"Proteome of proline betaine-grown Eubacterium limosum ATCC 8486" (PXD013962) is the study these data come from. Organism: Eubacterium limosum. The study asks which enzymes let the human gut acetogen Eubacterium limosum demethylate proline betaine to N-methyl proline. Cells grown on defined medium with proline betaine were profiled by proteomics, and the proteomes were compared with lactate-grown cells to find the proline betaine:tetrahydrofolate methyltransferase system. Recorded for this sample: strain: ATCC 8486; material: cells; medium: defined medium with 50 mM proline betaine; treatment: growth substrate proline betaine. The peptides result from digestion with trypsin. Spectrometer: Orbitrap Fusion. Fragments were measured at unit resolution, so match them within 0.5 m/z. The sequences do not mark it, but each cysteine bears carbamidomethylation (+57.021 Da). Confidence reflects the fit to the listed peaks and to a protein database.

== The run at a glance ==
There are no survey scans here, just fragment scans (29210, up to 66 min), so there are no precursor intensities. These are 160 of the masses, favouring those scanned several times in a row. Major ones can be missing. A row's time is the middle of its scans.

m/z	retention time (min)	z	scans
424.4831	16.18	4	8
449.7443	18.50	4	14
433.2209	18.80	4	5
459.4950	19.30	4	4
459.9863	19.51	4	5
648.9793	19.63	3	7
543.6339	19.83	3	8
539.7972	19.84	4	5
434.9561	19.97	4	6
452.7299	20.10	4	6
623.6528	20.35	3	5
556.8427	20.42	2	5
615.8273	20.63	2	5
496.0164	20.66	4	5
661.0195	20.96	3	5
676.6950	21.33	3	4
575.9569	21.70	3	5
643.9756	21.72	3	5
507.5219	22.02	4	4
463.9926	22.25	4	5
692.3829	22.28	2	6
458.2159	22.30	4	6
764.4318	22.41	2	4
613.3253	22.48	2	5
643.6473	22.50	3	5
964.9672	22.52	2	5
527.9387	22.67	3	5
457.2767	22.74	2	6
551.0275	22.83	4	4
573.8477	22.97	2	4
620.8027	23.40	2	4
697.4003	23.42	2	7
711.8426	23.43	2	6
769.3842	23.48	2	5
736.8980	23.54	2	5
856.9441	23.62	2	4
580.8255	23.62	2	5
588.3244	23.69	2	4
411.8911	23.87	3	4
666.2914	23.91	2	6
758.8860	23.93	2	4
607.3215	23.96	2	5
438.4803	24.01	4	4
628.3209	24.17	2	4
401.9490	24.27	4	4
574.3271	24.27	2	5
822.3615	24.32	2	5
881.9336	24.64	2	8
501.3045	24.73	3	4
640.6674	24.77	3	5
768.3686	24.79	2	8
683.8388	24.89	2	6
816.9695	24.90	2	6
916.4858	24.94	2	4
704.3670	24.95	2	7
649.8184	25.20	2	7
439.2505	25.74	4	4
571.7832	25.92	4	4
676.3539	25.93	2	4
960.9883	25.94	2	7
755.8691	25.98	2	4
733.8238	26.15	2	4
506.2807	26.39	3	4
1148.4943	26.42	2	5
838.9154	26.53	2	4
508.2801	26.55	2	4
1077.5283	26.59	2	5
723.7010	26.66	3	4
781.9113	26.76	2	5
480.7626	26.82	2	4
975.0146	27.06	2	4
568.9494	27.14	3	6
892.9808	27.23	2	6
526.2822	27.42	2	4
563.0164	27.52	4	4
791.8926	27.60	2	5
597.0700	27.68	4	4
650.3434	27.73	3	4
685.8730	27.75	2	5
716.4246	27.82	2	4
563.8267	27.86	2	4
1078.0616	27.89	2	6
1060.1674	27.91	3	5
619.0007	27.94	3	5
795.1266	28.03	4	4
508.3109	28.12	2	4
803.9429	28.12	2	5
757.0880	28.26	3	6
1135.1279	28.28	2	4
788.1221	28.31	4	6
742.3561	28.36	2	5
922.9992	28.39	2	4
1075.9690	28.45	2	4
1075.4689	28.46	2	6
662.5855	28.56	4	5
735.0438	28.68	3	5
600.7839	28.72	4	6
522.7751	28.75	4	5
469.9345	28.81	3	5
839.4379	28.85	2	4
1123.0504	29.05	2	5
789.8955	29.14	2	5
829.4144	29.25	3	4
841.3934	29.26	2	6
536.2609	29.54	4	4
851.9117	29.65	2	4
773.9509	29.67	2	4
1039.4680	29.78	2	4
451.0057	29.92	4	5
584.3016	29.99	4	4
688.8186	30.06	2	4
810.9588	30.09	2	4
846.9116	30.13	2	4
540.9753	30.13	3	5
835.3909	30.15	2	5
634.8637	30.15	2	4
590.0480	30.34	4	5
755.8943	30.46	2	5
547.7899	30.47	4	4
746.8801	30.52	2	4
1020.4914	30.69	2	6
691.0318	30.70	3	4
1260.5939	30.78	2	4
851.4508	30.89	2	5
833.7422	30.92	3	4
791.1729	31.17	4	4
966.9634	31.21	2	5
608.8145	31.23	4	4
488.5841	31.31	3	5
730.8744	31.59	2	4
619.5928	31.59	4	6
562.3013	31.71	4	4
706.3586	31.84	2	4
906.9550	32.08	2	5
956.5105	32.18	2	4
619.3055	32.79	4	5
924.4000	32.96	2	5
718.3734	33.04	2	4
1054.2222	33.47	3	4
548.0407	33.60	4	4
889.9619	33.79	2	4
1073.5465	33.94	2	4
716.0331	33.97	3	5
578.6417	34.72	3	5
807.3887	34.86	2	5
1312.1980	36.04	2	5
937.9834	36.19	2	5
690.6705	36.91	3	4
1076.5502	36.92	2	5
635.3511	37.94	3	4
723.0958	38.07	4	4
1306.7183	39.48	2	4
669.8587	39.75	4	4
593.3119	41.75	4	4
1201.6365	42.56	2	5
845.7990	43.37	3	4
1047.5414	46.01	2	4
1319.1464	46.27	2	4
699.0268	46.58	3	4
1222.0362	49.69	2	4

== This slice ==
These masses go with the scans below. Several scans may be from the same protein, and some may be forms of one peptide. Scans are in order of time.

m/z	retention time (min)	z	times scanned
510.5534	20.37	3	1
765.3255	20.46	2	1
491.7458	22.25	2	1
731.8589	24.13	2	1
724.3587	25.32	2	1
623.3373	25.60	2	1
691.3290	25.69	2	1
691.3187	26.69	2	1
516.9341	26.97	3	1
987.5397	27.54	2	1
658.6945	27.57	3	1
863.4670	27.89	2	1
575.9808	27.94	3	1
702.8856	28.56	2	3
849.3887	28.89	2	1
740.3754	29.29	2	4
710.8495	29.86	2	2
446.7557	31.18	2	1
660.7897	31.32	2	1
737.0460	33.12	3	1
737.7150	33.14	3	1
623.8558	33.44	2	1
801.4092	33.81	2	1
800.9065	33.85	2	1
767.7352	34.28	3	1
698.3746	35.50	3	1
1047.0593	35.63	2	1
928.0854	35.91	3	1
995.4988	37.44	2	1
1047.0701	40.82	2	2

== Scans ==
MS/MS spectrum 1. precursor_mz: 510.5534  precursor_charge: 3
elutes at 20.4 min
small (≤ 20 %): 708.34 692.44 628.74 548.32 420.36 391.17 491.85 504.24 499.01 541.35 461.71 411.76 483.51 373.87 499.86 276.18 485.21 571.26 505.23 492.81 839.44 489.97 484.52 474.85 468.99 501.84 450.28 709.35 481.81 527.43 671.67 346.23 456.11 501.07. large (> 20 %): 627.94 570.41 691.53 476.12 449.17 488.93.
Matches:
1. FKDYHMCVGCGR [99%]
Protein: Anaerobic sulfite reductase subunit A (B2M23_17880, A0AAC9W4G6)
Labelled peaks:
| m/z | ion |
|---|---|
| 449.17 | y4 |
| 548.32 | y5 +V |
| 708.34 | y6 +C |
| 839.44 | y7 +M |
| 420.36 | y7^2 |
| 488.93 | y8^2 +H |
| 570.41 | y9^2 +Y |
| 627.94 | y10^2 +D |
| 461.71 | y11^3 +K |
| 276.18 | b2 +FK |
| 391.17 | b3 +D |
| 411.76 | b6^2 +YHM |
| 491.85 | b7^2 +C |
| 541.35 | b8^2 +V |
| 450.28 | y4 M+1 |
| 709.35 | y6 M+1 |

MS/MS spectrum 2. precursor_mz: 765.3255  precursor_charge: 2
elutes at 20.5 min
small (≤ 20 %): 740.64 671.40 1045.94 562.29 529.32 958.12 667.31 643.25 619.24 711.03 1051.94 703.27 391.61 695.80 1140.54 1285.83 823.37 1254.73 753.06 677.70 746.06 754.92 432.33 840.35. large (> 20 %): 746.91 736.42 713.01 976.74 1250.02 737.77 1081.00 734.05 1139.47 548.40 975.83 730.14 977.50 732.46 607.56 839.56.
Matches:
1. FKDYHMCVGCGR [99%]
Protein: Anaerobic sulfite reductase subunit A (B2M23_17880, A0AAC9W4G6)
Labelled peaks:
| m/z | ion |
|---|---|
| 548.40 | y5 |
| 839.56 | y7 +MC |
| 976.74 | y8 +H |
| 1139.47 | y9 +Y |
| 1254.73 | y10 +D |
| 432.33 | y4-NH3 |
| 1140.54 | y9 M+1 |

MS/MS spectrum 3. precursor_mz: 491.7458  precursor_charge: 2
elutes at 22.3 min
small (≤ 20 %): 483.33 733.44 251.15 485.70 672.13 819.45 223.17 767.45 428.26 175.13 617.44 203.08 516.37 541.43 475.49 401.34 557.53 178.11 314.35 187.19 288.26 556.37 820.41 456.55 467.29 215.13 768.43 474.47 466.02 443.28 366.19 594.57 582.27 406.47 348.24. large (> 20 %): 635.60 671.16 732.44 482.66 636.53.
Matches:
1. YSDTDIIR [99%]
Protein: Anaerobic sulfite reductase subunit A (B2M23_17880, A0AAC9W4G6)
Labelled peaks:
| m/z | ion |
|---|---|
| 175.13 | y1 +R |
| 288.26 | y2 +I |
| 401.34 | y3 +I |
| 516.37 | y4 +D |
| 617.44 | y5 +T |
| 732.44 | y6 +D |
| 819.45 | y7 +S |
| 251.15 | b2 +YS |
| 366.19 | b3 +D |
| 467.29 | b4 +T |
| 582.27 | b5 +D |
| 348.24 | b3-H2O |
| 223.17 | a2 |
| 482.66 | prec-H2O^2 |
| 733.44 | y6 M+1 |
| 820.41 | y7 M+1 |

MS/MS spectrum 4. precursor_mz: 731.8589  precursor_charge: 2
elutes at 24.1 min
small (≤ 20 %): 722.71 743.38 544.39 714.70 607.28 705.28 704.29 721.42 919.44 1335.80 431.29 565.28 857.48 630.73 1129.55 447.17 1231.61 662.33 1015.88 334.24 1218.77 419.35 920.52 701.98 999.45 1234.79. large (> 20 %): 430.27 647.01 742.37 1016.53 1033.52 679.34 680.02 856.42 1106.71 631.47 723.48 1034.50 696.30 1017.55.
Matches:
1. AVYLCNPTNPTGR [99%]
Protein: Aminotransferase (B2M23_11600, A0AAC9W3Q6)
Labelled peaks:
| m/z | ion |
|---|---|
| 430.27 | y4 |
| 544.39 | y5 +N |
| 742.37 | y7 +PT |
| 856.42 | y8 +N |
| 1016.53 | y9 +C |
| 1129.55 | y10 +L |
| 565.28 | y10^2 |
| 647.01 | y11^2 +Y |
| 696.30 | y12^2 +V |
| 334.24 | b3 +AVY |
| 447.17 | b4 +L |
| 607.28 | b5 +C |
| 721.42 | b6 +N |
| 919.44 | b8 +PT |
| 1033.52 | b9 +N |
| 1231.61 | b11 +PT |
| 999.45 | y9-NH3 |
| 704.29 | b6-NH3 |
| 419.35 | a4 |
| 722.71 | prec-H2O^2 |
| 431.29 | y4 M+1 |
| 743.38 | y7 M+1 |
| 857.48 | y8 M+1 |
| 920.52 | b8 M+1 |
| 1017.55 | y9 M+1 |
| 1034.50 | b9 M+1 |

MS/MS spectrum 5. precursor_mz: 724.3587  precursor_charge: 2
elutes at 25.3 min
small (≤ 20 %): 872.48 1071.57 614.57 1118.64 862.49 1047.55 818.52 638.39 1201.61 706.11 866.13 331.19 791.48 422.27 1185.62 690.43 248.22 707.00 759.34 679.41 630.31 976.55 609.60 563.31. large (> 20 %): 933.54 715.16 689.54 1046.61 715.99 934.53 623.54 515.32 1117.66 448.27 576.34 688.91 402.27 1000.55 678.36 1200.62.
Matches:
1. MAQAIDEIQAETK [99%]
Protein: Anaerobic sulfite reductase subunit A (B2M23_17880, A0AAC9W4G6)
Labelled peaks:
| m/z | ion |
|---|---|
| 248.22 | y2 +TK |
| 448.27 | y4 +AE |
| 576.34 | y5 +Q |
| 689.54 | y6 +I |
| 818.52 | y7 +E |
| 933.54 | y8 +D |
| 1046.61 | y9 +I |
| 1117.66 | y10 +A |
| 623.54 | y11^2 +Q |
| 331.19 | b3 +MAQ |
| 402.27 | b4 +A |
| 515.32 | b5 +I |
| 630.31 | b6 +D |
| 759.34 | b7 +E |
| 872.48 | b8 +I |
| 1000.55 | b9 +Q |
| 1071.57 | b10 +A |
| 1200.62 | b11 +E |
| 614.57 | y11-H2O^2 |
| 715.16 | prec-H2O^2 |
| 690.43 | y6 M+1 |
| 934.53 | y8 M+1 |
| 1047.55 | y9 M+1 |
| 1118.64 | y10 M+1 |
| 1201.61 | b11 M+1 |

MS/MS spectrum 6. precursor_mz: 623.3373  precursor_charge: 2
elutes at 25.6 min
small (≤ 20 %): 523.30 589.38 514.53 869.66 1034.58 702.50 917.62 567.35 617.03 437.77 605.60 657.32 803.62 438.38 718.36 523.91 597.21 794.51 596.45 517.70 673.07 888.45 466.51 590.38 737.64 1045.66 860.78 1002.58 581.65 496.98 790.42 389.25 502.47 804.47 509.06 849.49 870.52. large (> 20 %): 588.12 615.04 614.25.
Matches:
1. AEQNTLSLEIK [99%]
Protein: Anaerobic sulfite reductase subunit A (B2M23_17880, A0AAC9W4G6)
Labelled peaks:
| m/z | ion |
|---|---|
| 389.25 | y3 +EIK |
| 502.47 | y4 +L |
| 589.38 | y5 +S |
| 702.50 | y6 +L |
| 803.62 | y7 +T |
| 917.62 | y8 +N |
| 1045.66 | y9 +Q |
| 523.30 | y9^2 |
| 588.12 | y10^2 +E |
| 657.32 | b6 |
| 514.53 | y9-H2O^2 |
| 614.25 | prec-H2O^2 |
| 590.38 | y5 M+1 |
| 804.47 | y7 M+1 |

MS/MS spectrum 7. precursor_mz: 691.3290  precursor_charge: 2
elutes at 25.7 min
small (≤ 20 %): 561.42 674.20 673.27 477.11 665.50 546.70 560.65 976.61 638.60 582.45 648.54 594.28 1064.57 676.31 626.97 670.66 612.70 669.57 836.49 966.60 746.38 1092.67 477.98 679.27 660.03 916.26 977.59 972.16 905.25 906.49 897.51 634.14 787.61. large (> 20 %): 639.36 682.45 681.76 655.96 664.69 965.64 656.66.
Matches:
1. VGCVEEIEFNGK at M+1 [99%]
Protein: Anaerobic sulfite reductase subunit A (B2M23_17880, A0AAC9W4G6)
Labelled peaks:
| m/z | ion |
|---|---|
| 594.28 | y5 |
| 836.49 | y7 +EI |
| 965.64 | y8 +E |
| 1064.57 | y9 +V |
| 674.20 | b6 |
| 916.26 | b8 +IE |
| 681.76 | prec-H2O^2 |
| 966.60 | y8 M+1 |

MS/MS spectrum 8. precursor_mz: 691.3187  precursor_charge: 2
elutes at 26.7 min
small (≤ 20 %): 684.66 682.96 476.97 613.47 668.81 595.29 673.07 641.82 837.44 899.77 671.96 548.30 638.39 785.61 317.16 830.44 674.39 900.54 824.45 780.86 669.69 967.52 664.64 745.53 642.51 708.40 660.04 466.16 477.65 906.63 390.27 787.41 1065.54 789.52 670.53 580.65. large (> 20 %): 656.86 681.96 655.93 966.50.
Matches:
1. VGCVEEIEFN(deam)GK [95%]
Protein: Anaerobic sulfite reductase subunit A (B2M23_17880, A0AAC9W4G6)
Labelled peaks:
| m/z | ion |
|---|---|
| 466.16 | y4 |
| 595.29 | y5 +E |
| 708.40 | y6 +I |
| 837.44 | y7 +E |
| 966.50 | y8 +E |
| 1065.54 | y9 +V |
| 613.47 | y10^2 +C |
| 641.82 | y11^2 +G |
| 317.16 | b3 +VGC |
| 674.39 | b6 +VEE |
| 787.41 | b7 +I |
| 681.96 | prec-H2O^2 |
| 967.52 | y8 M+1 |

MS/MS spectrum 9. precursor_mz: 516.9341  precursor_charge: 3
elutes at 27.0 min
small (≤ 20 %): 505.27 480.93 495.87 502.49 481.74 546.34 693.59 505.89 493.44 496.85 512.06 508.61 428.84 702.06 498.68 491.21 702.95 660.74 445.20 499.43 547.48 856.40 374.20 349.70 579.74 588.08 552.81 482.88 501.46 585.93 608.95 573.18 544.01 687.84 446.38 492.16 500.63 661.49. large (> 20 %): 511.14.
Matches:
1. KVYFCGTFTAGGLK [99%]
Protein: 3-oxoacid CoA-transferase (B2M23_07595, A0AAC9QTG7)
Labelled peaks:
| m/z | ion |
|---|---|
| 445.20 | y5 |
| 546.34 | y6 +T |
| 428.84 | b7^2 |
| 511.14 | prec-H2O^3 |
| 547.48 | y6 M+1 |

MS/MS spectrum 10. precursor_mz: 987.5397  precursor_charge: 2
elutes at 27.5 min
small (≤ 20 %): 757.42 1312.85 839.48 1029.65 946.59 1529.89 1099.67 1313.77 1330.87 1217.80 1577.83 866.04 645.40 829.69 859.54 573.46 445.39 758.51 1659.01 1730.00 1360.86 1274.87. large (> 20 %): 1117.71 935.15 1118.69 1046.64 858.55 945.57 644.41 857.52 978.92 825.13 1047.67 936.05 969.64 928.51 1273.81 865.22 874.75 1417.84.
Matches:
1. ILVACGSGVATSTIAQQAVK [99%]
Protein: PTS galactitol transporter subunit IIB (B2M23_10940, A0AAC9QUY7)
Labelled peaks:
| m/z | ion |
|---|---|
| 445.39 | y4 |
| 573.46 | y5 +Q |
| 644.41 | y6 +A |
| 757.42 | y7 +I |
| 858.55 | y8 +T |
| 945.57 | y9 +S |
| 1046.64 | y10 +T |
| 1117.71 | y11 +A |
| 1273.81 | y13 +GV |
| 1360.86 | y14 +S |
| 1417.84 | y15 +G |
| 1577.83 | y16 +C |
| 825.13 | y17^2 +A |
| 874.75 | y18^2 +V |
| 857.52 | b9 |
| 928.51 | b10 +A |
| 1217.80 | b13 +TST |
| 1330.87 | b14 +I |
| 1529.89 | b16 +AQ |
| 1099.67 | y11-H2O |
| 1730.00 | y18-H2O |
| 839.48 | b9-H2O |
| 1312.85 | b14-H2O |
| 1029.65 | b11 or y10-NH3 |
| 978.92 | prec-H2O^2 |
| 645.40 | y6 M+1 |
| 859.54 | y8 M+1 |
| 946.59 | y9 M+1 |
| 1047.67 | y10 M+1 |
| 1118.69 | y11 M+1 |
| 1274.87 | y13 M+1 |
| 1313.77 | b14-H2O M+1 |

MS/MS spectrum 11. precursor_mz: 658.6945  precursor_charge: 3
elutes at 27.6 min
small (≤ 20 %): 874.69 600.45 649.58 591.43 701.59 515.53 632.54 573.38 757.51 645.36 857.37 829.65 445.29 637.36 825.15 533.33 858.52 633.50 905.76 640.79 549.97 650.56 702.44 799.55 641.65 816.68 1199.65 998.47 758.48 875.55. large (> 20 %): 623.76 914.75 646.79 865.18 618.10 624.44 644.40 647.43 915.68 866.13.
Same neutral mass as scan 10, at another charge and at about the same time. Shared peaks include that scan's b9, y4, y5, y6, y7, y8, y17^2 and y18^2.
Matches:
1. ILVACGSGVATSTIAQQAVK [99%]
Protein: PTS galactitol transporter subunit IIB (B2M23_10940, A0AAC9QUY7)
Labelled peaks:
| m/z | ion |
|---|---|
| 445.29 | y4 |
| 573.38 | y5 +Q |
| 644.40 | y6 +A |
| 757.51 | y7 +I |
| 858.52 | y8 +T |
| 637.36 | y13^2 |
| 825.15 | y17^2 |
| 874.69 | y18^2 +V |
| 857.37 | b9 |
| 515.53 | b11^2 +AT |
| 701.59 | b15^2 |
| 829.65 | b17^2 +QQ |
| 865.18 | b18^2 +A |
| 914.75 | b19^2 +V |
| 549.97 | b12-H2O^2 |
| 905.76 | b19-H2O^2 |
| 645.36 | y6 M+1 |

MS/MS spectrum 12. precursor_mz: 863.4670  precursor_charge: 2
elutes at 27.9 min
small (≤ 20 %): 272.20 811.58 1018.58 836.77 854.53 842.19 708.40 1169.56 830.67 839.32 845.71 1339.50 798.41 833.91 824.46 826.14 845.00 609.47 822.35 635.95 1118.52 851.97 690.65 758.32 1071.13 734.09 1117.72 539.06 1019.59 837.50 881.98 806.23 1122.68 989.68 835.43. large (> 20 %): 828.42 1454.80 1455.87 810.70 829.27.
Matches:
1. VGTITHVGLNTFVDPR [90%]
Protein: 3-oxoacid CoA-transferase (B2M23_07595, A0AAC9QTG7)
Labelled peaks:
| m/z | ion |
|---|---|
| 272.20 | y2 +PR |
| 1018.58 | y9 |
| 1117.72 | y10 +V |
| 609.47 | b6 |
| 708.40 | b7 +V |
| 1454.80 | b14 |
| 854.53 | prec-H2O^2 |
| 1019.59 | y9 M+1 |
| 1455.87 | b14 M+1 |

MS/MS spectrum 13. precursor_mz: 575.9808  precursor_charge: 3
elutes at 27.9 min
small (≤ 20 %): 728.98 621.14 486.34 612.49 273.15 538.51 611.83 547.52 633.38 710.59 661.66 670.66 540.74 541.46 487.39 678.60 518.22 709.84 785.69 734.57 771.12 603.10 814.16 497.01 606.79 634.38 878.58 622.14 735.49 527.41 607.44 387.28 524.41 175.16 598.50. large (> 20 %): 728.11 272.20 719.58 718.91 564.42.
Matches:
1. VGTITHVGLNTFVDPR [99%]
Protein: 3-oxoacid CoA-transferase (B2M23_07595, A0AAC9QTG7)
Labelled peaks:
| m/z | ion |
|---|---|
| 175.16 | y1 +R |
| 272.20 | y2 +P |
| 387.28 | y3 +D |
| 486.34 | y4 +V |
| 633.38 | y5 +F |
| 734.57 | y6 +T |
| 678.60 | y12^2 |
| 785.69 | y14^2 +TI |
| 814.16 | y15^2 +G |
| 878.58 | b9 |
| 497.01 | b10^2 +N |
| 547.52 | b11^2 +T |
| 621.14 | b12^2 +F |
| 670.66 | b13^2 +V |
| 728.11 | b14^2 +D |
| 538.51 | b11-H2O^2 |
| 718.91 | b14-H2O^2 |
| 487.39 | y4 M+1 |
| 634.38 | y5 M+1 |

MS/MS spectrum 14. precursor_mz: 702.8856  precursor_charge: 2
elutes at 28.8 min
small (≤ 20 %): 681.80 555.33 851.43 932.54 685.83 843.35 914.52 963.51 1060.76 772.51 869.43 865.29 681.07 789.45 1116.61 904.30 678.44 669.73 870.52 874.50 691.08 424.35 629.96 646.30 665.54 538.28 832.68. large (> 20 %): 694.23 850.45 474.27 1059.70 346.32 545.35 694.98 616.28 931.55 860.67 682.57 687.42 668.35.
Matches:
1. NLTLIYAAAQGNR [99%]
Protein: 3-oxoacid CoA-transferase (B2M23_07595, A0AAC9QTG7)
Labelled peaks:
| m/z | ion |
|---|---|
| 346.32 | y3 +GNR |
| 474.27 | y4 +Q |
| 545.35 | y5 +A |
| 616.28 | y6 +A |
| 687.42 | y7 +A |
| 850.45 | y8 +Y |
| 963.51 | y9 +I |
| 555.33 | b5 |
| 789.45 | b7 +YA |
| 931.55 | b9 +AA |
| 1059.70 | b10 +Q |
| 1116.61 | b11 +G |
| 424.35 | b4-H2O |
| 538.28 | b5-NH3 |
| 772.51 | b7-NH3 |
| 914.52 | b9-NH3 |
| 694.23 | prec-H2O^2 |
| 851.43 | y8 M+1 |
| 932.54 | b9 M+1 |
| 1060.76 | b10 M+1 |

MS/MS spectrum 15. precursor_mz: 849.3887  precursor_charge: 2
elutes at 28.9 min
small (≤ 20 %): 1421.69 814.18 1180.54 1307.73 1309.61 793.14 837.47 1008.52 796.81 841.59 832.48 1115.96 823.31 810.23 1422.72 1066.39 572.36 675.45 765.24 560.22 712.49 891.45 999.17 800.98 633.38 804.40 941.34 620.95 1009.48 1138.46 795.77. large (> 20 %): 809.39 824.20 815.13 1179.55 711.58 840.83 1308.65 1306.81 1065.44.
Matches:
1. IYLENGGFEDSYYK [99%]
Protein: Anaerobic sulfite reductase subunit A (B2M23_17880, A0AAC9W4G6)
Labelled peaks:
| m/z | ion |
|---|---|
| 560.22 | y4 |
| 675.45 | y5 +D |
| 804.40 | y6 +E |
| 1008.52 | y8 +GF |
| 1065.44 | y9 +G |
| 1179.55 | y10 +N |
| 1308.65 | y11 +E |
| 1421.69 | y12 +L |
| 711.58 | y12^2 |
| 793.14 | y13^2 +Y |
| 633.38 | b5 |
| 1138.46 | b10 |
| 1009.48 | y8 M+1 |
| 1066.39 | y9 M+1 |
| 1180.54 | y10 M+1 |
| 1309.61 | y11 M+1 |
| 1422.72 | y12 M+1 |

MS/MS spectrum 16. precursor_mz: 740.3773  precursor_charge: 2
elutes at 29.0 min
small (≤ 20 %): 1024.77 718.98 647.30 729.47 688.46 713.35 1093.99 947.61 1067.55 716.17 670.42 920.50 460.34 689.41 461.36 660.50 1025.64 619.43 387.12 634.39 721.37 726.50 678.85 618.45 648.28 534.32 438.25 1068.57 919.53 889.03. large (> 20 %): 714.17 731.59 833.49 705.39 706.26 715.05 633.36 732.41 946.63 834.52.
Matches:
1. CPEFISITATVNK [99%]
Protein: Anaerobic sulfite reductase subunit A (B2M23_17880, A0AAC9W4G6)
Labelled peaks:
| m/z | ion |
|---|---|
| 461.36 | y4 |
| 633.36 | y6 +TA |
| 833.49 | y8 +SI |
| 946.63 | y9 +I |
| 660.50 | y12^2 +PEF |
| 387.12 | b3 +CPE |
| 534.32 | b4 +F |
| 647.30 | b5 +I |
| 729.47 | y7-NH3 |
| 619.43 | a5 |
| 920.50 | a8 |
| 731.59 | prec-H2O^2 |
| 634.39 | y6 M+1 |
| 834.52 | y8 M+1 |
| 947.61 | y9 M+1 |

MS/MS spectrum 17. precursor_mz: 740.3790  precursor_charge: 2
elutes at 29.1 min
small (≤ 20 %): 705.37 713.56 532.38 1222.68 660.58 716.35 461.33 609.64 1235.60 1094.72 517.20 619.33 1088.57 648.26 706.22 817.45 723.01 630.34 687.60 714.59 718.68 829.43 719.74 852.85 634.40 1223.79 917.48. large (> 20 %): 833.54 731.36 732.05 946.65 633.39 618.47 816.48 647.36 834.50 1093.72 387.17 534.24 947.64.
The same precursor as scan 16 and at about the same time. The peaks in common include scan 16's b3, b4, b5, y4, y6, y8, y9 and y12^2.
Matches:
1. CPEFISITATVNK [99%]
Protein: Anaerobic sulfite reductase subunit A (B2M23_17880, A0AAC9W4G6)
Labelled peaks:
| m/z | ion |
|---|---|
| 461.33 | y4 |
| 532.38 | y5 +A |
| 633.39 | y6 +T |
| 833.54 | y8 +SI |
| 946.65 | y9 +I |
| 1093.72 | y10 +F |
| 1222.68 | y11 +E |
| 660.58 | y12^2 +P |
| 387.17 | b3 +CPE |
| 534.24 | b4 +F |
| 647.36 | b5 +I |
| 816.48 | y8-NH3 |
| 630.34 | b5-NH3 |
| 716.35 | b6-H2O |
| 829.43 | b7-H2O |
| 731.36 | prec-H2O^2 |
| 634.40 | y6 M+1 |
| 648.26 | b5 M+1 |
| 817.45 | y8-NH3 M+1 |
| 834.50 | y8 M+1 |
| 947.64 | y9 M+1 |
| 1094.72 | y10 M+1 |
| 1223.79 | y11 M+1 |

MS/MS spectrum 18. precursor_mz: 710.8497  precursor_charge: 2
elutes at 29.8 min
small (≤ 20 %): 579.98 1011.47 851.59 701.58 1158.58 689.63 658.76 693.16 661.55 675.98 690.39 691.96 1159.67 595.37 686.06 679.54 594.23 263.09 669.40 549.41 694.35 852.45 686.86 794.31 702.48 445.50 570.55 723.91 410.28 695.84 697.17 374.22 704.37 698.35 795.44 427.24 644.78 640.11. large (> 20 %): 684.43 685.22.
Matches:
1. VYFCGTFTAGGLK [99%]
Protein: 3-oxoacid CoA-transferase (B2M23_07595, A0AAC9QTG7)
Labelled peaks:
| m/z | ion |
|---|---|
| 374.22 | y4 |
| 794.31 | y8 |
| 1011.47 | y10 +CG |
| 1158.58 | y11 +F |
| 579.98 | y11^2 |
| 263.09 | b2 +VY |
| 410.28 | b3 +F |
| 427.24 | y5-H2O |
| 795.44 | y8 M+1 |
| 1159.67 | y11 M+1 |

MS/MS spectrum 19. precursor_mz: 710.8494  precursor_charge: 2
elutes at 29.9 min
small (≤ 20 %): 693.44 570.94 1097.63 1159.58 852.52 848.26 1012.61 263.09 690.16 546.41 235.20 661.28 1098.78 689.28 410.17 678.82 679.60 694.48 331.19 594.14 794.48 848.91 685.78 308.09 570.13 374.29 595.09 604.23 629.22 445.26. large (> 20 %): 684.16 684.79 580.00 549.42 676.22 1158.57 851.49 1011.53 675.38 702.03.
The same precursor as scan 18 and at about the same time. Shared peaks include that scan's b2, b3, y4, y8, y10, y11 and y11^2.
Matches:
1. VYFCGTFTAGGLK [99%]
Protein: 3-oxoacid CoA-transferase (B2M23_07595, A0AAC9QTG7)
Labelled peaks:
| m/z | ion |
|---|---|
| 374.29 | y4 |
| 445.26 | y5 +A |
| 546.41 | y6 +T |
| 693.44 | y7 +F |
| 794.48 | y8 +T |
| 851.49 | y9 +G |
| 1011.53 | y10 +C |
| 1158.57 | y11 +F |
| 580.00 | y11^2 |
| 661.28 | y12^2 +Y |
| 263.09 | b2 +VY |
| 410.17 | b3 +F |
| 570.13 | b4 +C |
| 570.94 | y11-H2O^2 |
| 235.20 | a2 |
| 702.03 | prec-H2O^2 |
| 694.48 | y7 M+1 |
| 852.52 | y9 M+1 |
| 1012.61 | y10 M+1 |
| 1159.58 | y11 M+1 |

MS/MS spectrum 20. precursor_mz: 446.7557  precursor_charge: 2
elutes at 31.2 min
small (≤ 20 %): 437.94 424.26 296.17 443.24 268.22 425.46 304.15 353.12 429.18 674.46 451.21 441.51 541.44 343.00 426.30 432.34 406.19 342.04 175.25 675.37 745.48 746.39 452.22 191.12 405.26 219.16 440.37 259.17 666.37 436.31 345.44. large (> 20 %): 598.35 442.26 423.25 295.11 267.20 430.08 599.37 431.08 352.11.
Matches:
1. FFGVPGLR [99%]
Protein: Aminotransferase (B2M23_11600, A0AAC9W3Q6)
Labelled peaks:
| m/z | ion |
|---|---|
| 442.26 | y4 |
| 541.44 | y5 +V |
| 598.35 | y6 +G |
| 745.48 | y7 +F |
| 295.11 | b2 +FF |
| 352.11 | b3 +G |
| 451.21 | b4 +V |
| 267.20 | a2 |
| 437.94 | prec-H2O^2 |
| 353.12 | b3 M+1 |
| 443.24 | y4 M+1 |
| 599.37 | y6 M+1 |

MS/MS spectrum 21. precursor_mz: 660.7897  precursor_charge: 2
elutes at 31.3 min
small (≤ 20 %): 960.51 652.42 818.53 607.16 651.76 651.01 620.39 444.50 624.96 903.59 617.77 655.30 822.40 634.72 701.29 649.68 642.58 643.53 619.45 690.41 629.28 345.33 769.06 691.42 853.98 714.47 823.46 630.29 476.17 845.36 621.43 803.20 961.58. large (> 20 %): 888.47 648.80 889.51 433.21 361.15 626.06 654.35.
Matches:
1. MDGEPALMDWR [90%]
Protein: 3-oxoacid CoA-transferase (B2M23_07595, A0AAC9QTG7)
Labelled peaks:
| m/z | ion |
|---|---|
| 361.15 | y2 +WR |
| 476.17 | y3 +D |
| 607.16 | y4 +M |
| 888.47 | y7 +PAL |
| 433.21 | b4 |
| 714.47 | b7 +PAL |
| 845.36 | b8 +M |
| 960.51 | b9 +D |
| 651.76 | prec-H2O^2 |
| 889.51 | y7 M+1 |
| 961.58 | b9 M+1 |

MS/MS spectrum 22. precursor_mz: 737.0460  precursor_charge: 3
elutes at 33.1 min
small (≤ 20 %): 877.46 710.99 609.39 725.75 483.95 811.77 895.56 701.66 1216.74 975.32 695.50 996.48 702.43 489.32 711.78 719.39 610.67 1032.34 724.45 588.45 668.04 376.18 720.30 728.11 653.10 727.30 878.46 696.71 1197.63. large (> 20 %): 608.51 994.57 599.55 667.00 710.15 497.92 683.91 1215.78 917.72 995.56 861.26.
Matches:
1. VIGGHWNMVPQLGTMVIDNK [99%]
Protein: 3-oxoacid CoA-transferase (B2M23_07595, A0AAC9QTG7)
Labelled peaks:
| m/z | ion |
|---|---|
| 376.18 | y3 +DNK |
| 489.32 | y4 +I |
| 588.45 | y5 +V |
| 719.39 | y6 +M |
| 877.46 | y8 +GT |
| 1215.78 | y11 +PQL |
| 608.51 | y11^2 |
| 895.56 | b8 |
| 994.57 | b9 +V |
| 497.92 | b9^2 |
| 610.67 | b11^2 +PQ |
| 667.00 | b12^2 +L |
| 695.50 | b13^2 +G |
| 811.77 | b15^2 +TM |
| 861.26 | b16^2 +V |
| 917.72 | b17^2 +I |
| 975.32 | b18^2 +D |
| 1032.34 | b19^2 +N |
| 1197.63 | y11-H2O |
| 599.55 | y11-H2O^2 |
| 995.56 | b9 M+1 |
| 1216.74 | y11 M+1 |

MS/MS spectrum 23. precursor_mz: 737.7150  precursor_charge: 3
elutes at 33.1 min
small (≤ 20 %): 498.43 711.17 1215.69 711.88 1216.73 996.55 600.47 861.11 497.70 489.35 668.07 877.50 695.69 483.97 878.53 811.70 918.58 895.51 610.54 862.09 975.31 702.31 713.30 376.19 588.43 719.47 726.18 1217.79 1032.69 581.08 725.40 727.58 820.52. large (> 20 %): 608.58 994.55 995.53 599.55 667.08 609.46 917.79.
Matches:
1. VIGGHWNMVPQLGTMVIDNK at M+2 [99%]
Protein: 3-oxoacid CoA-transferase (B2M23_07595, A0AAC9QTG7)
Labelled peaks:
| m/z | ion |
|---|---|
| 376.19 | y3 +DNK |
| 489.35 | y4 +I |
| 588.43 | y5 +V |
| 719.47 | y6 +M |
| 820.52 | y7 +T |
| 877.50 | y8 +G |
| 1215.69 | y11 +PQL |
| 608.58 | y11^2 |
| 895.51 | b8 |
| 994.55 | b9 +V |
| 497.70 | b9^2 |
| 667.08 | b12^2 +PQL |
| 695.69 | b13^2 +G |
| 811.70 | b15^2 +TM |
| 861.11 | b16^2 +V |
| 917.79 | b17^2 +I |
| 975.31 | b18^2 +D |
| 702.31 | y6-NH3 |
| 599.55 | y11-H2O^2 |
| 1216.73 | y11 M+1 |

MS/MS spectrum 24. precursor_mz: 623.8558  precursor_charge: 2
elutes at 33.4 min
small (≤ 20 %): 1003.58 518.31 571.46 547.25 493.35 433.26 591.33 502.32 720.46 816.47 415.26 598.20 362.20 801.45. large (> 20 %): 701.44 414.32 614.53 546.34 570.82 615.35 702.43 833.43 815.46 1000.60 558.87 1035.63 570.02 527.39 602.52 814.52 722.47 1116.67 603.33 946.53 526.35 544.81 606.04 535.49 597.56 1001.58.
Matches:
1. VFDALSSLPGLK [99%]
Protein: Aminotransferase (B2M23_11600, A0AAC9W3Q6)
Labelled peaks:
| m/z | ion |
|---|---|
| 414.32 | y4 |
| 527.39 | y5 +L |
| 614.53 | y6 +S |
| 701.44 | y7 +S |
| 814.52 | y8 +L |
| 1000.60 | y10 +DA |
| 362.20 | b3 +VFD |
| 433.26 | b4 +A |
| 546.34 | b5 +L |
| 720.46 | b7 +SS |
| 833.43 | b8 +L |
| 815.46 | b8-H2O |
| 518.31 | a5 |
| 547.25 | b5 M+1 |
| 702.43 | y7 M+1 |
| 816.47 | b8-H2O M+1 |
| 1001.58 | y10 M+1 |

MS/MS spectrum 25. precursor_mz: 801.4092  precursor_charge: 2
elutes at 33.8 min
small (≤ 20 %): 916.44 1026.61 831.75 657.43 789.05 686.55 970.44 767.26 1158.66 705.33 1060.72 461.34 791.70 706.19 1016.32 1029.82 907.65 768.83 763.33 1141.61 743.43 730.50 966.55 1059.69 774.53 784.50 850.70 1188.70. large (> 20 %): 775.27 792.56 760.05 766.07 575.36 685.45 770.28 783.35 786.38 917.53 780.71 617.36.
Matches:
1. DDIVELIDINGQEK at M+1 [85%]
Protein: 3-oxoacid CoA-transferase (B2M23_07595, A0AAC9QTG7)
Labelled peaks:
| m/z | ion |
|---|---|
| 461.34 | y4 |
| 575.36 | y5 +N |
| 916.44 | y8 +IDI |
| 1158.66 | y10 +EL |
| 743.43 | y13^2 +DIV |
| 685.45 | b6 |
| 1026.61 | b9 +IDI |
| 1141.61 | y10-NH3 |
| 657.43 | a6 |
| 686.55 | b6 M+1 |

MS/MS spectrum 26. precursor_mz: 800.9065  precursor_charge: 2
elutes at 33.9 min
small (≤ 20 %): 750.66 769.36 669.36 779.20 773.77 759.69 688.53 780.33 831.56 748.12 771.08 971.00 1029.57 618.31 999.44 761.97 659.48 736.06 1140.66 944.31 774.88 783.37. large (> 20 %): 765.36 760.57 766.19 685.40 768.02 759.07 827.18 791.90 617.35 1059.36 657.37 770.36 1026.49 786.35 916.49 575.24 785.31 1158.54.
Matches:
1. DDIVELIDINGQEK [90%]
Protein: 3-oxoacid CoA-transferase (B2M23_07595, A0AAC9QTG7)
Labelled peaks:
| m/z | ion |
|---|---|
| 575.24 | y5 |
| 916.49 | y8 +IDI |
| 1029.57 | y9 +L |
| 1158.54 | y10 +E |
| 685.40 | b6 |
| 1026.49 | b9 +IDI |
| 1140.66 | b10 +N |
| 786.35 | y7-NH3 |
| 657.37 | a6 |
| 791.90 | prec-H2O^2 |

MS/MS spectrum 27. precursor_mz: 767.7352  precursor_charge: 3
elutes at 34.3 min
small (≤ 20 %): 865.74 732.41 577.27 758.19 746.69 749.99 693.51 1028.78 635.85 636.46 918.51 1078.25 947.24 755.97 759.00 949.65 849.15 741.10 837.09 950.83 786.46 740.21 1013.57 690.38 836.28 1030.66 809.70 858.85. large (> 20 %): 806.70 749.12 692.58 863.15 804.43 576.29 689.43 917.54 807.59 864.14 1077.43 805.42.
Matches: unassigned

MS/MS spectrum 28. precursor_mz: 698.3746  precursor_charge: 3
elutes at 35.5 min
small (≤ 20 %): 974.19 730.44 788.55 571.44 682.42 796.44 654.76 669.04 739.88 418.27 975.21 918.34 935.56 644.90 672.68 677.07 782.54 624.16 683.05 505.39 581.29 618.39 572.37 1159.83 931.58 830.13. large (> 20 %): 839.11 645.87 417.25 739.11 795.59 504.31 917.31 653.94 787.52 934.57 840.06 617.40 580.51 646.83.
Matches:
1. NPLEKPYMSVFGLISGVNK [90%]
Protein: PTS galactitol transporter subunit IIB (B2M23_10940, A0AAC9QUY7)
Labelled peaks:
| m/z | ion |
|---|---|
| 417.25 | y4 |
| 504.31 | y5 +S |
| 617.40 | y6 +I |
| 730.44 | y7 +L |
| 787.52 | y8 +G |
| 934.57 | y9 +F |
| 580.51 | b10^2 |
| 653.94 | b11^2 +F |
| 682.42 | b12^2 +G |
| 739.11 | b13^2 +L |
| 795.59 | b14^2 +I |
| 839.11 | b15^2 +S |
| 917.31 | b17^2 +GV |
| 974.19 | b18^2 +N |
| 571.44 | b10-H2O^2 |
| 644.90 | b11-H2O^2 |
| 830.13 | b15-H2O^2 |
| 418.27 | y4 M+1 |
| 505.39 | y5 M+1 |
| 618.39 | y6 M+1 |
| 788.55 | y8 M+1 |
| 935.56 | y9 M+1 |

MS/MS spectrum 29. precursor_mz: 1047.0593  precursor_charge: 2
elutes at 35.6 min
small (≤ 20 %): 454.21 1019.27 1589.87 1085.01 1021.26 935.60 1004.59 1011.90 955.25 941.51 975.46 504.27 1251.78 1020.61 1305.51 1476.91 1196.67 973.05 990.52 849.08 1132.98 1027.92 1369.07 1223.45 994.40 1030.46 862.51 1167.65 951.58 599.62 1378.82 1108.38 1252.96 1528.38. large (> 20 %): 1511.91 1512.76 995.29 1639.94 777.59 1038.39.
Matches:
1. NPLEKPYMSVFGLISGVNK [90%]
Protein: PTS galactitol transporter subunit IIB (B2M23_10940, A0AAC9QUY7)
Labelled peaks:
| m/z | ion |
|---|---|
| 504.27 | y5 |
| 1251.78 | y12 |
| 1511.91 | y14 +PY |
| 1639.94 | y15 +K |
| 941.51 | y17^2 +LE |
| 990.52 | y18^2 +P |
| 454.21 | b4 |
| 1476.91 | b13 |
| 1589.87 | b14 +I |
| 1038.39 | prec-H2O^2 |
| 1252.96 | y12 M+1 |
| 1512.76 | y14 M+1 |

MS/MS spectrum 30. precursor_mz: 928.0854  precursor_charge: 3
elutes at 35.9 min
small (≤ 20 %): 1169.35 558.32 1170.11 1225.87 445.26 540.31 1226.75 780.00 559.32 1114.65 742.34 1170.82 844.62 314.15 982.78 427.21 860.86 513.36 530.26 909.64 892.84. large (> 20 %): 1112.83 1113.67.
Matches:
1. DSELLPYFEGCASCDFKPEFIEK at M+1 [60%]
Protein: Anaerobic sulfite reductase subunit A (B2M23_17880, A0AAC9W4G6), if the peptide is right
Labelled peaks:
| m/z | ion |
|---|---|
| 1112.83 | y18^2 |
| 1169.35 | y19^2 +L |
| 780.00 | y19^3 |
| 1225.87 | y20^2 +L |
| 445.26 | b4 |
| 558.32 | b5 +L |
| 540.31 | b5-H2O |
| 559.32 | b5 M+1 |

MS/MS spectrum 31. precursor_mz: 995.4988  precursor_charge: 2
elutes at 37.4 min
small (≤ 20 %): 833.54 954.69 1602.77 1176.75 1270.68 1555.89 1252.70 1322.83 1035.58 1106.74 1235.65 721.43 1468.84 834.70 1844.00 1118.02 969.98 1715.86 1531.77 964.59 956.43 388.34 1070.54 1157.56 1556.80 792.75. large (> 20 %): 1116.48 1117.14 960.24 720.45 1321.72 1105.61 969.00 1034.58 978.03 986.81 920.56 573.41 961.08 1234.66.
Matches:
1. SYALSFSEANSIFNALQK [99%]
Protein: Anaerobic sulfite reductase subunit A (B2M23_17880, A0AAC9W4G6)
Labelled peaks:
| m/z | ion |
|---|---|
| 388.34 | y3 +LQK |
| 573.41 | y5 +NA |
| 720.45 | y6 +F |
| 833.54 | y7 +I |
| 920.56 | y8 +S |
| 1034.58 | y9 +N |
| 1105.61 | y10 +A |
| 1234.66 | y11 +E |
| 1321.72 | y12 +S |
| 1468.84 | y13 +F |
| 1555.89 | y14 +S |
| 956.43 | b9 |
| 1070.54 | b10 +N |
| 1157.56 | b11 +S |
| 1270.68 | b12 +I |
| 1531.77 | b14 +FN |
| 1602.77 | b15 +A |
| 1715.86 | b16 +L |
| 1844.00 | b17 +Q |
| 1252.70 | b12-H2O |
| 986.81 | prec-H2O^2 |
| 721.43 | y6 M+1 |
| 834.70 | y7 M+1 |
| 1035.58 | y9 M+1 |
| 1106.74 | y10 M+1 |
| 1235.65 | y11 M+1 |
| 1322.83 | y12 M+1 |
| 1556.80 | y14 M+1 |

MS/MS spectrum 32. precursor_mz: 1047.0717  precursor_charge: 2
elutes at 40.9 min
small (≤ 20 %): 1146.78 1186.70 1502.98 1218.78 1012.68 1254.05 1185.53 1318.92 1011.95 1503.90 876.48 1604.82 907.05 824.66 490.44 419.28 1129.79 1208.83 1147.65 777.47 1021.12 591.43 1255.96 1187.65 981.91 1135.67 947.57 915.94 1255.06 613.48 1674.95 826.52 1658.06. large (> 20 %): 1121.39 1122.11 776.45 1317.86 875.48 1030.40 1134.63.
Matches: none found

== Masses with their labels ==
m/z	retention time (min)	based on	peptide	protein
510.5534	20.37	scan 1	FKDYHMCVGCGR	Anaerobic sulfite reductase subunit A (A0AAC9W4G6)
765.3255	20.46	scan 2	FKDYHMCVGCGR	Anaerobic sulfite reductase subunit A (A0AAC9W4G6)
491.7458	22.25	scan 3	YSDTDIIR	Anaerobic sulfite reductase subunit A (A0AAC9W4G6)
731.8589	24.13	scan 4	AVYLCNPTNPTGR	Aminotransferase (A0AAC9W3Q6)
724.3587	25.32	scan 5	MAQAIDEIQAETK	Anaerobic sulfite reductase subunit A (A0AAC9W4G6)
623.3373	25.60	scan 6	AEQNTLSLEIK	Anaerobic sulfite reductase subunit A (A0AAC9W4G6)
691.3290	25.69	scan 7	VGCVEEIEFNGK at M+1	Anaerobic sulfite reductase subunit A (A0AAC9W4G6)
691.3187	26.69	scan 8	VGCVEEIEFN(deam)GK	Anaerobic sulfite reductase subunit A (A0AAC9W4G6)
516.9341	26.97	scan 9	KVYFCGTFTAGGLK	3-oxoacid CoA-transferase (A0AAC9QTG7)
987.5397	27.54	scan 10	ILVACGSGVATSTIAQQAVK	PTS galactitol transporter subunit IIB (A0AAC9QUY7)
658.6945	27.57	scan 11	ILVACGSGVATSTIAQQAVK	PTS galactitol transporter subunit IIB (A0AAC9QUY7)
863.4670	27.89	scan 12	VGTITHVGLNTFVDPR	3-oxoacid CoA-transferase (A0AAC9QTG7)
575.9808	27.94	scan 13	VGTITHVGLNTFVDPR	3-oxoacid CoA-transferase (A0AAC9QTG7)
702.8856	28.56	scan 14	NLTLIYAAAQGNR	3-oxoacid CoA-transferase (A0AAC9QTG7)
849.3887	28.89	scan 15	IYLENGGFEDSYYK	Anaerobic sulfite reductase subunit A (A0AAC9W4G6)
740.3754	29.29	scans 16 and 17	CPEFISITATVNK	Anaerobic sulfite reductase subunit A (A0AAC9W4G6)
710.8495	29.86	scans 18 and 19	VYFCGTFTAGGLK	3-oxoacid CoA-transferase (A0AAC9QTG7)
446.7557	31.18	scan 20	FFGVPGLR	Aminotransferase (A0AAC9W3Q6)
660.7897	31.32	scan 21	MDGEPALMDWR	3-oxoacid CoA-transferase (A0AAC9QTG7)
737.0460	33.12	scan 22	VIGGHWNMVPQLGTMVIDNK	3-oxoacid CoA-transferase (A0AAC9QTG7)
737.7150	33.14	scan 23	VIGGHWNMVPQLGTMVIDNK at M+2	3-oxoacid CoA-transferase (A0AAC9QTG7)
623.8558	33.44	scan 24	VFDALSSLPGLK	Aminotransferase (A0AAC9W3Q6)
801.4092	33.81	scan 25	DDIVELIDINGQEK at M+1	3-oxoacid CoA-transferase (A0AAC9QTG7)
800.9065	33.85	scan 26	DDIVELIDINGQEK	3-oxoacid CoA-transferase (A0AAC9QTG7)
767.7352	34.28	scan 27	no label	-
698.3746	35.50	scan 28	NPLEKPYMSVFGLISGVNK	PTS galactitol transporter subunit IIB (A0AAC9QUY7)
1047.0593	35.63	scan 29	NPLEKPYMSVFGLISGVNK	PTS galactitol transporter subunit IIB (A0AAC9QUY7)
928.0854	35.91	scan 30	DSELLPYFEGCASCDFKPEFIEK at M+1 (uncertain)	Anaerobic sulfite reductase subunit A (A0AAC9W4G6), if the peptide is right
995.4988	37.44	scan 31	SYALSFSEANSIFNALQK	Anaerobic sulfite reductase subunit A (A0AAC9W4G6)
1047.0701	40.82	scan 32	no label	-

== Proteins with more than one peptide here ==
- Scans 1, 2, 3, 5, 6, 7, 8, 15, 16, 17 and 31: 8 peptides of Anaerobic sulfite reductase subunit A (B2M23_17880, A0AAC9W4G6). These scans cover residues 2-19, 35-42, 46-57, 109-122, 161-171, 302-313 and 318-343 of its 348 residues. Scan 30 may belong here too.
- Scans 4, 20 and 24: 3 peptides of Aminotransferase (B2M23_11600, A0AAC9W3Q6). These scans cover residues 140-152, 207-214 and 269-280 of its 349 residues.
- Scans 9, 12, 13, 14, 18, 19, 21, 22, 23, 25 and 26: 7 peptides of 3-oxoacid CoA-transferase (B2M23_07595, A0AAC9QTG7). These scans cover residues 52-64, 81-100, 123-138, 150-163, 402-415 and 496-506 of its 518 residues.
- Scans 10, 11, 28 and 29: 2 peptides of PTS galactitol transporter subunit IIB (B2M23_10940, A0AAC9QUY7). These scans cover residues 7-26 and 64-82 of its 99 residues.